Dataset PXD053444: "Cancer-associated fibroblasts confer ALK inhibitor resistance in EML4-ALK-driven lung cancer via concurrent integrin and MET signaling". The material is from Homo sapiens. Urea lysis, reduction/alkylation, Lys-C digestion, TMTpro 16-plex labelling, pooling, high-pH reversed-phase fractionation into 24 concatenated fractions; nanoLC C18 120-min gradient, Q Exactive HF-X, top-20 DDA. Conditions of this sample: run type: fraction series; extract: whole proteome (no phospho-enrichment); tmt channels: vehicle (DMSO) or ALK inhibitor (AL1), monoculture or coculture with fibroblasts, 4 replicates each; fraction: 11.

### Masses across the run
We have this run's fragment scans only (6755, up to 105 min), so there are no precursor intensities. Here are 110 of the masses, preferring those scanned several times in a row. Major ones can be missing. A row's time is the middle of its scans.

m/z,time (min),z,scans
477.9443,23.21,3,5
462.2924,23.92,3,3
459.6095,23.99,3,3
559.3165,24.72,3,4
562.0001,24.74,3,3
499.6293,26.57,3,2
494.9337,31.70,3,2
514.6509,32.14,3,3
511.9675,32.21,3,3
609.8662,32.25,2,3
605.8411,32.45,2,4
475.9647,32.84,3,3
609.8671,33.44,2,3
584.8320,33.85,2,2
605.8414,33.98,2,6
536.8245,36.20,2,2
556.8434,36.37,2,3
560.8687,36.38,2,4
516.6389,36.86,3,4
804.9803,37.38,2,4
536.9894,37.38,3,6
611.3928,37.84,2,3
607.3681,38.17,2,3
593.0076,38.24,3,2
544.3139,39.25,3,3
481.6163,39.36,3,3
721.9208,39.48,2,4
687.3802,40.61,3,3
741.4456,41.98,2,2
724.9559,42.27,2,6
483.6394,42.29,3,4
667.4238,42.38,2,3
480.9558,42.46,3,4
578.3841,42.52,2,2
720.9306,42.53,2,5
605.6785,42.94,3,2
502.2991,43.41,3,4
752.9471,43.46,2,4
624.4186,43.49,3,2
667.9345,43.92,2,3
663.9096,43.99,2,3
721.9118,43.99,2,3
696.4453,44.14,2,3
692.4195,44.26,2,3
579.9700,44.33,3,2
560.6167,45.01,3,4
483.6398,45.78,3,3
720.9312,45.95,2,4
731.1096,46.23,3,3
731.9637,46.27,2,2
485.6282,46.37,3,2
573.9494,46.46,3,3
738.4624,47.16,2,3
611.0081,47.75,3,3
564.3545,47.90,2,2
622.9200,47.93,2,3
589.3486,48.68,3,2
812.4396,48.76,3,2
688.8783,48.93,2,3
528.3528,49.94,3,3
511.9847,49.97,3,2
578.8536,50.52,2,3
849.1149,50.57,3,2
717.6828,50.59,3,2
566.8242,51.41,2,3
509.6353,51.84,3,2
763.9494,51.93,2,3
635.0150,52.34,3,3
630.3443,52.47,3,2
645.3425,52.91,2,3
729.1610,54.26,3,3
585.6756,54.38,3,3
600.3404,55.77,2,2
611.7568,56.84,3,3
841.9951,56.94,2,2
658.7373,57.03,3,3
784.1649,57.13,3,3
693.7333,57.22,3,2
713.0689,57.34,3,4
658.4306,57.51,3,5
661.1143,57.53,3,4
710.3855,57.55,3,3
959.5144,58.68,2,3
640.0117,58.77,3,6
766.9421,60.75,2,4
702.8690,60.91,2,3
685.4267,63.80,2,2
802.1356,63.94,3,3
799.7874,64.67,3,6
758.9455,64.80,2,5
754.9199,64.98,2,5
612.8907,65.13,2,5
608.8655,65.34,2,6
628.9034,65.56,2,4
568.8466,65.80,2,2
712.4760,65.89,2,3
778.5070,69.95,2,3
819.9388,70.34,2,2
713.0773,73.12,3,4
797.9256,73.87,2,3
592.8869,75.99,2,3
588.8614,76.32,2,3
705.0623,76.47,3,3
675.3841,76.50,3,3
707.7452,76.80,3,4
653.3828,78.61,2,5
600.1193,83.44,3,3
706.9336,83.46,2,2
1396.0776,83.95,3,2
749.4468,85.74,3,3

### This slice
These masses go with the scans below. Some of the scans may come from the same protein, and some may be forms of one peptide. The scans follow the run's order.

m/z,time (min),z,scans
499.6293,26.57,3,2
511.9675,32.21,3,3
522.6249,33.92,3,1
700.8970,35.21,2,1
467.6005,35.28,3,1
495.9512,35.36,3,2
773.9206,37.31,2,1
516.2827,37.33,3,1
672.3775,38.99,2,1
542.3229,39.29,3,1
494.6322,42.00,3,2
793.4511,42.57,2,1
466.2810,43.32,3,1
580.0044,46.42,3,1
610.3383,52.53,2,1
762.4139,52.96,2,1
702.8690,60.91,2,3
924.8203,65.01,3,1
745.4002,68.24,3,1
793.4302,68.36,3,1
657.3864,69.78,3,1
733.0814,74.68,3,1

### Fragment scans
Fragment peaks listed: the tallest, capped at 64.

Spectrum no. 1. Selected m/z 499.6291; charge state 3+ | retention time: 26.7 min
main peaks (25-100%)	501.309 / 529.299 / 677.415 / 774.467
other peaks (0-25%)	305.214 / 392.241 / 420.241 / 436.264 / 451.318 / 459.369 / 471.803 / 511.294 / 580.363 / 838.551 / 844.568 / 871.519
Peak identities: 529.30 -> b2 | 774.47 -> y4 | 677.42 -> y3 | 501.31 -> a2 | 392.24 -> b1 | 511.29 -> b2-H2O | 451.32 -> y1 | 871.52 -> y5 | 305.21 -> intact tag | 580.36 -> y2 | 436.26 -> y5++
Assignment: (+304.21)-SHPPPPEK(+304.21), confident, 99%
Source protein: Negative regulator of P-body association (NBDY, A0A0U1RRE5)

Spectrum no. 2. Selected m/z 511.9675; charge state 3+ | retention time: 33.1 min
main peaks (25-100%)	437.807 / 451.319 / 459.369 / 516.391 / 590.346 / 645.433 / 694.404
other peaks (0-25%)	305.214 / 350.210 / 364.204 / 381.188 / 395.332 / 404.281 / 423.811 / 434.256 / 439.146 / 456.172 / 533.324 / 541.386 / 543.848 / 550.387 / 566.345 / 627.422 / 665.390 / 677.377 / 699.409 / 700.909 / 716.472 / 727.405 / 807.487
Peak identities: 694.40 -> y3 | 590.35 -> b3 | 451.32 -> y1 | 727.41 -> b4 | 566.35 -> y2 | 305.21 -> intact tag | 807.49 -> y4 | 533.32 -> b2 | 699.41 -> a4 | 677.38 -> y3-NH3 | 364.20 -> b4++ | 404.28 -> b1
Assignment: (+304.21)-VEGHIQDK(+304.21), confident, 99%
Source protein: Oxysterol-binding protein-related protein 2 (OSBPL2, Q9H1P3)

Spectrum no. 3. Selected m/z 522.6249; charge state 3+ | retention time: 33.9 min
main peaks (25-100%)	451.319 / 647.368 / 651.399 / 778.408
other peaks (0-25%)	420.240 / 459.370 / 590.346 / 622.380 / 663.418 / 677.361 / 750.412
Peak identities: 778.41 -> b5 | 651.40 -> y3 | 647.37 -> b4 | 451.32 -> y1 | 420.24 -> b1 | 750.41 -> a5 | 590.35 -> b3
Assignment: (+304.21)-DVAGMHEAK(+304.21), confident, 99%
Source protein: Mitochondrial inner membrane m-AAA protease component paraplegin (SPG7, Q9UQ90)

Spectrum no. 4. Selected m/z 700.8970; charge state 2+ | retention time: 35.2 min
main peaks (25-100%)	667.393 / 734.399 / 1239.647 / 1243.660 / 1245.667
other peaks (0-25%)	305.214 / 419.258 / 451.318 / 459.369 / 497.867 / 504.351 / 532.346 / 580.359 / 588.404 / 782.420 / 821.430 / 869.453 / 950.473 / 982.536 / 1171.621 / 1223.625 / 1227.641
Peak identities: 734.40 -> b4 | 667.39 -> y3 | 950.47 -> b6 | 419.26 -> b1 | 451.32 -> y1 | 982.54 -> y6 | 869.45 -> y5 | 532.35 -> b2 | 305.21 -> intact tag | 782.42 -> y4 | 821.43 -> b5 | 504.35 -> a2 | 580.36 -> y2
Assignment: (+304.21)-NLSDSEK(+304.21), confident, 99%
Source protein: Transcription factor A, mitochondrial (TFAM, Q00059)

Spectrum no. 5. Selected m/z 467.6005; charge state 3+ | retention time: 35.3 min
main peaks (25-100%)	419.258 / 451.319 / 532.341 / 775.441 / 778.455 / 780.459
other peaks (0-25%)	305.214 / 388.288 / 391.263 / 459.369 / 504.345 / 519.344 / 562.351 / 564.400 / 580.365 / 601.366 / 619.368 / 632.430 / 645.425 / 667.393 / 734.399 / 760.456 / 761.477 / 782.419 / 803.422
Same neutral mass as scan 4, at another charge and at about the same time. Recurring here: scan 4's b1, b2, b4, y1, y2, y3 and y4.
Peak identities: 451.32 -> y1 | 419.26 -> b1 | 532.34 -> b2 | 734.40 -> b4 | 580.37 -> y2 | 667.39 -> y3 | 619.37 -> b3 | 305.21 -> intact tag | 803.42 -> b5-H2O | 782.42 -> y4 | 504.35 -> a2 | 562.35 -> y2-H2O | 601.37 -> b3-H2O | 391.26 -> a1
Assignment: (+304.21)-NLSDSEK(+304.21), confident, 99%
Source protein: Transcription factor A, mitochondrial (TFAM, Q00059)

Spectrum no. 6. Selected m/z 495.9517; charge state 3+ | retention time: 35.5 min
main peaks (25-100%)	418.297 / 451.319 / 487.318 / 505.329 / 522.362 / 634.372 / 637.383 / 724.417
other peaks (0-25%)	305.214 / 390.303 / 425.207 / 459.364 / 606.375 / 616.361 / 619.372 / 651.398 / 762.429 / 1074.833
Peak identities: 451.32 -> y1 | 418.30 -> b1 | 634.37 -> b3 | 505.33 -> b2 | 637.38 -> y3 | 724.42 -> y4 | 487.32 -> b2-H2O | 762.43 -> b4 | 305.21 -> intact tag | 390.30 -> a1 | 606.38 -> a3 | 616.36 -> b3-H2O | 619.37 -> y3-H2O
Assignment: (+304.21)-ISEQSDAK(+304.21), confident, 99%
Source protein: ATP synthase F(1) complex subunit alpha, mitochondrial (ATP5F1A, P25705)

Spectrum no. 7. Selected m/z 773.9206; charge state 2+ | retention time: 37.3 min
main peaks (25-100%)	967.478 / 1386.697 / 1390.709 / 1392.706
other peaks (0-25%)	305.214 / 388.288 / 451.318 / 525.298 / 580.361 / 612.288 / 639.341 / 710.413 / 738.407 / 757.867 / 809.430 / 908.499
Peak identities: 967.48 -> b6 | 580.36 -> y2 | 809.43 -> y4 | 451.32 -> y1 | 738.41 -> b4 | 639.34 -> b3 | 908.50 -> y5 | 305.21 -> intact tag | 525.30 -> b2 | 710.41 -> a4
Assignment: (+304.21)-GYNVNDEK(+304.21), confident, 99%
Source protein: Brain acid soluble protein 1 (BASP1, P80723)

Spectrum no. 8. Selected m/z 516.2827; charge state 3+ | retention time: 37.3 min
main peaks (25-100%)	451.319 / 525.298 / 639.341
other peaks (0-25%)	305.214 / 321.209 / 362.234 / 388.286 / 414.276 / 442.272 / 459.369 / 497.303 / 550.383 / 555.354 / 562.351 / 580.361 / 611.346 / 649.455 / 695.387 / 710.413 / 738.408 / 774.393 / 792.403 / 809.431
Same neutral mass as scan 7, at another charge and at about the same time. Shared peaks include that scan's b2, b3, b4, y1, y2 and y4.
Peak identities: 639.34 -> b3 | 451.32 -> y1 | 525.30 -> b2 | 580.36 -> y2 | 695.39 -> y3 | 362.23 -> b1 | 738.41 -> b4 | 809.43 -> y4 | 305.21 -> intact tag | 792.40 -> y4-NH3 | 562.35 -> y2-H2O | 710.41 -> a4 | 611.35 -> a3 | 497.30 -> a2
Assignment: (+304.21)-GYNVNDEK(+304.21), confident, 99%
Source protein: Brain acid soluble protein 1 (BASP1, P80723)

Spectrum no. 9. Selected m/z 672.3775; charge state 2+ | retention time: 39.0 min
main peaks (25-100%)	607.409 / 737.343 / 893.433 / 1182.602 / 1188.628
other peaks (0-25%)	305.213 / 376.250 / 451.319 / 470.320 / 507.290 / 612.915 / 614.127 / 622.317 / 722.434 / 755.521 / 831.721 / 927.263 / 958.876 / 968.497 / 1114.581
Peak identities: 607.41 -> y3 | 737.34 -> b4 | 893.43 -> b6 | 451.32 -> y1 | 376.25 -> b1 | 622.32 -> b3 | 968.50 -> y6 | 722.43 -> y4 | 507.29 -> b2 | 305.21 -> intact tag
Assignment: (+304.21)-AMDDGVK(+304.21), confident, 99%
Source protein: Sorting nexin-9 (SNX9, Q9Y5X1)

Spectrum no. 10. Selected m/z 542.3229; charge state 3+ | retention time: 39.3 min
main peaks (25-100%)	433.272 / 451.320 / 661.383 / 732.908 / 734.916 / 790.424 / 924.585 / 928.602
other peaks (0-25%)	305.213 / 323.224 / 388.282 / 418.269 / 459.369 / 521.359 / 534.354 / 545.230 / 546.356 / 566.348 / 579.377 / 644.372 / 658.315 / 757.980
Peak identities: 790.42 -> b4 | 661.38 -> b3 | 451.32 -> y1 | 433.27 -> b1 | 305.21 -> intact tag | 566.35 -> y2 | 546.36 -> b2 | 418.27 -> y4++
Assignment: (+304.21)-QIDEIRDK(+304.21), confident, 99%
Source protein: DNA repair protein RAD50 (RAD50, Q92878)

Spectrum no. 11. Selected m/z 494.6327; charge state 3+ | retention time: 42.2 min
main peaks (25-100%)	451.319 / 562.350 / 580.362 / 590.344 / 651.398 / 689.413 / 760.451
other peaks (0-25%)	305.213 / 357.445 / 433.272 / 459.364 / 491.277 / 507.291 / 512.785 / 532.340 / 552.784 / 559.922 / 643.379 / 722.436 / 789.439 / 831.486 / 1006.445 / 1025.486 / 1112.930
Peak identities: 689.41 -> b4 | 590.34 -> b3 | 580.36 -> y2 | 451.32 -> y1 | 651.40 -> y3 | 760.45 -> b5 | 562.35 -> a3 | 305.21 -> intact tag | 831.49 -> b6 | 491.28 -> b2 | 722.44 -> y4
Assignment: (+304.21)-EGVVAAAEK(+304.21), confident, 99%
Source protein: Alpha-synuclein (SNCA, P37840) (or a close relative)

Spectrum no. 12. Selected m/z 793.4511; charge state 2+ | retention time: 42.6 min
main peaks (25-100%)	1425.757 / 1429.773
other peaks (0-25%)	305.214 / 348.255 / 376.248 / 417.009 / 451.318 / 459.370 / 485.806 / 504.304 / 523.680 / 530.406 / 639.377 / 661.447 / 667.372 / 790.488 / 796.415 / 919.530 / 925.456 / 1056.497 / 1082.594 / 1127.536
Peak identities: nothing assigned
Assignment: no confident match

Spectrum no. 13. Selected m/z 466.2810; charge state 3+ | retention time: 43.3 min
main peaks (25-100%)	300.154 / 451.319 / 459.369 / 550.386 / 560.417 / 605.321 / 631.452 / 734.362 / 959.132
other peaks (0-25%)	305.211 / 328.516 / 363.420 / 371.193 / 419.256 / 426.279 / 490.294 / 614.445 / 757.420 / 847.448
Peak identities: 734.36 -> b4 | 451.32 -> y1 | 550.39 -> y2 | 605.32 -> b3 | 847.45 -> b5 | 490.29 -> b2 | 419.26 -> b1 | 305.21 -> intact tag
Assignment: (+304.21)-NADELVK(+304.21), confident, 99%
Source protein: T-complex protein 1 subunit alpha (TCP1, P17987)

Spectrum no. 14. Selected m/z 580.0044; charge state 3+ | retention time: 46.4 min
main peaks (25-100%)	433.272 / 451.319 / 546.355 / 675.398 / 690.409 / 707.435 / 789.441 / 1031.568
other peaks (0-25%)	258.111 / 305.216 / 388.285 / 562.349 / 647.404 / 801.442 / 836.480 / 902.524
Peak identities: 789.44 -> b4 | 451.32 -> y1 | 433.27 -> b1 | 675.40 -> b3 | 546.36 -> b2 | 1031.57 -> b6 | 707.44 -> y3 | 690.41 -> y3-NH3 | 902.52 -> b5 | 562.35 -> y2-NH3 | 836.48 -> y4 | 305.22 -> intact tag | 647.40 -> a3
Assignment: (+304.21)-QLENLEQQK(+304.21), confident, 99%
Source protein: V-type proton ATPase subunit H (ATP6V1H, Q9UI12)

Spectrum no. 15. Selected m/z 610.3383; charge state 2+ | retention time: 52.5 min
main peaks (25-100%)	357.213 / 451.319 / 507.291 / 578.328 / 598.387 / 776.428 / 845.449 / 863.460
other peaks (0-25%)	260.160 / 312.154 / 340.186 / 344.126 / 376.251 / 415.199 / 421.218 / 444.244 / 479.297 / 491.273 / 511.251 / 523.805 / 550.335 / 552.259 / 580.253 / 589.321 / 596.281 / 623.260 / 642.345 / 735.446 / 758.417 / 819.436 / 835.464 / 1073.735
Peak identities: 578.33 -> b3 | 863.46 -> b6 | 357.21 -> y3 | 507.29 -> b2 | 845.45 -> b6-H2O | 776.43 -> b5 | 376.25 -> b1 | 340.19 -> y3-NH3 | 835.46 -> a6 | 260.16 -> y2 | 550.34 -> a3 | 758.42 -> b5-H2O | 444.24 -> y4 | 642.35 -> y6 | 479.30 -> a2 | 511.25 -> int(PTSPQ)
Assignment: (+304.21)-AMAPTSPQI, confident, 99%
Source protein: Large ribosomal subunit protein bL9m (MRPL9, Q9BYD2)

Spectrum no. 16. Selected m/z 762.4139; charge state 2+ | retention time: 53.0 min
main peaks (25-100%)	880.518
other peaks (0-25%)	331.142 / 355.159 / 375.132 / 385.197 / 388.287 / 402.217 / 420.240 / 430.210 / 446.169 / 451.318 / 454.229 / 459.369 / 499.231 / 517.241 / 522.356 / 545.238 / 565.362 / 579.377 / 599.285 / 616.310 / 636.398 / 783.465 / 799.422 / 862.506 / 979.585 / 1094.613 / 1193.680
Peak identities: 880.52 -> y6 | 331.14 -> b3 | 545.24 -> b5 | 636.40 -> y4 | 451.32 -> y1 | 1094.61 -> y8 | 430.21 -> b4 | 1193.68 -> y9 | 979.59 -> y7 | 783.47 -> y5 | 579.38 -> y3 | 522.36 -> y2 | 517.24 -> a5 | 402.22 -> a4
Assignment: C(+57.02)AVVDVPFGGAK(+304.21), confident, 99%
Source protein: Glutamate dehydrogenase 1, mitochondrial (GLUD1, P00367) (or a close relative)

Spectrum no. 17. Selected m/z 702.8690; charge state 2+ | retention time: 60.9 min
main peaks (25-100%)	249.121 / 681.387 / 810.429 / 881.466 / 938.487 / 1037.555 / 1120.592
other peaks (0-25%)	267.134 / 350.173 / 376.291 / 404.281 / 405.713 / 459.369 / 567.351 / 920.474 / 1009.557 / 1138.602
Peak identities: 938.49 -> b6 | 881.47 -> b5 | 810.43 -> b4 | 1037.56 -> b7 | 249.12 -> y2-H2O | 1120.59 -> b8-H2O | 681.39 -> b3 | 404.28 -> b1 | 350.17 -> y3-H2O | 267.13 -> y2 | 1138.60 -> b8 | 1009.56 -> a7 | 920.47 -> b6-H2O | 376.29 -> a1
Assignment: (+304.21)-VYNEAGVTFT, confident, 99%
Source protein: Glutamate dehydrogenase 1, mitochondrial (GLUD1, P00367)

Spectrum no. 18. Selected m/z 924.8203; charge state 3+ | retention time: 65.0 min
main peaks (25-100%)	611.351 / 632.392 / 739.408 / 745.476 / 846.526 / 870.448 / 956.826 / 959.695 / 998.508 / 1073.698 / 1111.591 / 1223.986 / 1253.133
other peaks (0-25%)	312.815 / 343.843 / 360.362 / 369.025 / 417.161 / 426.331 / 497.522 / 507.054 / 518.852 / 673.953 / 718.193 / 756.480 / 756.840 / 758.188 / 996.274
Peak identities: 1111.59 -> y6 | 745.48 -> b4 | 870.45 -> y4 | 998.51 -> y5 | 611.35 -> y2 | 846.53 -> b5 | 739.41 -> y3 | 632.39 -> b3 | 417.16 -> int(TGEE)
Assignment: (+304.21)-VEVITGEEAESNVLQMQC(+57.02)K(+304.21), probable, 90%
Source protein: Ran-binding protein 3 (RANBP3, Q9H6Z4)

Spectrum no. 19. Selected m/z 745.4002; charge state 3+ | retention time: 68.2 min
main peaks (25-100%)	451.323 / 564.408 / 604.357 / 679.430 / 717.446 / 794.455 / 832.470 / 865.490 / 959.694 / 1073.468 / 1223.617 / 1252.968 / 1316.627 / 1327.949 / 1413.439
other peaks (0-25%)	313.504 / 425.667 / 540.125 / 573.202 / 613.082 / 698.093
Peak identities: 451.32 -> y1 | 832.47 -> b5 | 794.46 -> y4 | 717.45 -> b4 | 604.36 -> b3 | 865.49 -> y5 | 679.43 -> y3 | 564.41 -> y2
Assignment: (+304.21)-AEVIDVSYGMADDLK(+304.21), confident, 99%
Source protein: Inactive N-acetylated-alpha-linked acidic dipeptidase-like protein 2 (NAALADL2, Q58DX5)

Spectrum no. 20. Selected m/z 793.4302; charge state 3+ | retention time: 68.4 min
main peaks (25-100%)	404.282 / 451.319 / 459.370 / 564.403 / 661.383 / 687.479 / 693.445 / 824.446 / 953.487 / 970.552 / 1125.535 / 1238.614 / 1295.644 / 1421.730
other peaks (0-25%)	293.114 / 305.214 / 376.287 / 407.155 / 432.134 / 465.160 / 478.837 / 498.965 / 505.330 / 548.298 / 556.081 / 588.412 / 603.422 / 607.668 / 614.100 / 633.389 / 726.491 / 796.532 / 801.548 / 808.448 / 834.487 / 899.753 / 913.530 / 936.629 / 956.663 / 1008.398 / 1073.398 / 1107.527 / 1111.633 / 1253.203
Peak identities: 451.32 -> y1 | 970.55 -> y6 | 1125.54 -> b7 | 564.40 -> y2 | 824.45 -> b4 | 693.45 -> y3 | 661.38 -> b3 | 953.49 -> b5 | 1295.64 -> b9 | 1238.61 -> b8 | 305.21 -> intact tag | 913.53 -> y5 | 293.11 -> int(YE) | 1107.53 -> b7-H2O | 548.30 -> b2 | 465.16 -> int(YEGD) | 633.39 -> a3 | 407.16 -> int(GGYE)
Assignment: (+304.21)-ENIYEGDLGLGGYELK(+304.21), confident, 99%
Source protein: Sodium/hydrogen exchanger 9 (SLC9A9, Q8IVB4)

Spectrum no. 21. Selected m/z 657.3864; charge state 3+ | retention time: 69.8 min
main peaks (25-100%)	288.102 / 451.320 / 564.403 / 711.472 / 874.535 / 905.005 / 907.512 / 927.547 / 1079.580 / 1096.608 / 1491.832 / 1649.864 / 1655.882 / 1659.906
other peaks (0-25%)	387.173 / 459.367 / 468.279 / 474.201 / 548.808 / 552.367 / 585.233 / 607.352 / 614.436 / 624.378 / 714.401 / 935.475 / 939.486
Peak identities: 451.32 -> y1 | 874.54 -> y4 | 564.40 -> y2 | 1096.61 -> b6 | 711.47 -> y3 | 1079.58 -> b6-NH3 | 548.81 -> b6++ | 607.35 -> b2-NH3 | 624.38 -> b2 | 468.28 -> b1
Assignment: (+304.21)-YRPLFDYFLK(+304.21), confident, 99%
Source protein: Isoleucine--tRNA ligase, cytoplasmic (IARS1, P41252)

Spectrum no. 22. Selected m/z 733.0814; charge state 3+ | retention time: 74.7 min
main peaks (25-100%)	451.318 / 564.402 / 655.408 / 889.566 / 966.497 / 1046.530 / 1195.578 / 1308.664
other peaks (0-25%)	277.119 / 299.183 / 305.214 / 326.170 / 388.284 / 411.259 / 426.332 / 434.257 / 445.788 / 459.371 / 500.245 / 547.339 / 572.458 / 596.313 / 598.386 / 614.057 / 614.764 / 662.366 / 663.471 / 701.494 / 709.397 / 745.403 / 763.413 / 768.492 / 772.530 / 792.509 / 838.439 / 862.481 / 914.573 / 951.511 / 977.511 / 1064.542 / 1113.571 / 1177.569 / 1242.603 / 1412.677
Peak identities: 889.57 -> y5 | 451.32 -> y1 | 1308.66 -> b9 | 1195.58 -> b8 | 564.40 -> y2 | 1046.53 -> b7-H2O | 1064.54 -> b7 | 763.41 -> b4 | 663.47 -> y3 | 326.17 -> int(PEV) | 1177.57 -> b8-H2O | 662.37 -> b3 | 977.51 -> b6 | 709.40 -> y10-NH3++ | 792.51 -> y4 | 862.48 -> b5 | 745.40 -> b4-H2O | 547.34 -> b2 | 434.26 -> b1 | 305.21 -> intact tag
Assignment: (+304.21)-ELDTVDSMIPEVIK(+304.21), confident, 99%
Source protein: Multidrug resistance-associated protein 1 (ABCC1, P33527)

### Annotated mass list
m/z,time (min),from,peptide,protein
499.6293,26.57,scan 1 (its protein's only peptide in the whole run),(+304.21)-SHPPPPEK(+304.21),NBDY (rests on one peptide)
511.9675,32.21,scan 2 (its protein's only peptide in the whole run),(+304.21)-VEGHIQDK(+304.21),OSBPL2 (rests on one peptide)
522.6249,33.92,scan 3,(+304.21)-DVAGMHEAK(+304.21),SPG7
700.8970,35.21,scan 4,(+304.21)-NLSDSEK(+304.21),TFAM
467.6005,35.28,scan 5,(+304.21)-NLSDSEK(+304.21),TFAM
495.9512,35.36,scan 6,(+304.21)-ISEQSDAK(+304.21),ATP5F1A
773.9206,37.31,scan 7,(+304.21)-GYNVNDEK(+304.21),BASP1
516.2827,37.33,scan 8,(+304.21)-GYNVNDEK(+304.21),BASP1
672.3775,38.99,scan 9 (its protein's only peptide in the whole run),(+304.21)-AMDDGVK(+304.21),SNX9 (rests on one peptide)
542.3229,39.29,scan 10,(+304.21)-QIDEIRDK(+304.21),RAD50
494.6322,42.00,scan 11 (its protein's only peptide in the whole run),(+304.21)-EGVVAAAEK(+304.21),SNCA (or a close relative) (rests on one peptide)
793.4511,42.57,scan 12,no label,-
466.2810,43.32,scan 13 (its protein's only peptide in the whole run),(+304.21)-NADELVK(+304.21),TCP1 (rests on one peptide)
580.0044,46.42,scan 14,(+304.21)-QLENLEQQK(+304.21),ATP6V1H
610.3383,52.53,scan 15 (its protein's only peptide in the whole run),(+304.21)-AMAPTSPQI,MRPL9 (rests on one peptide)
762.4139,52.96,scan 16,C(+57.02)AVVDVPFGGAK(+304.21),GLUD1 (or a close relative)
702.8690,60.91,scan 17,(+304.21)-VYNEAGVTFT,GLUD1
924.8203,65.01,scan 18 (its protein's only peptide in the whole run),(+304.21)-VEVITGEEAESNVLQMQC(+57.02)K(+304.21),RANBP3 (rests on one peptide)
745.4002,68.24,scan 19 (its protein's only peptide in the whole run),(+304.21)-AEVIDVSYGMADDLK(+304.21),NAALADL2 (rests on one peptide)
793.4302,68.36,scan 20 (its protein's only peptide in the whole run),(+304.21)-ENIYEGDLGLGGYELK(+304.21),SLC9A9 (rests on one peptide)
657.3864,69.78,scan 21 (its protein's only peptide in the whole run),(+304.21)-YRPLFDYFLK(+304.21),IARS1 (rests on one peptide)
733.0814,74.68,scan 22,(+304.21)-ELDTVDSMIPEVIK(+304.21),ABCC1

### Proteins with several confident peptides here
- Scans 16 and 17: 2 peptides of Glutamate dehydrogenase 1, mitochondrial (GLUD1, P00367). These scans cover residues 172-183 and 549-558 of its 558 residues. 1 of the peptides could also come from a close relative.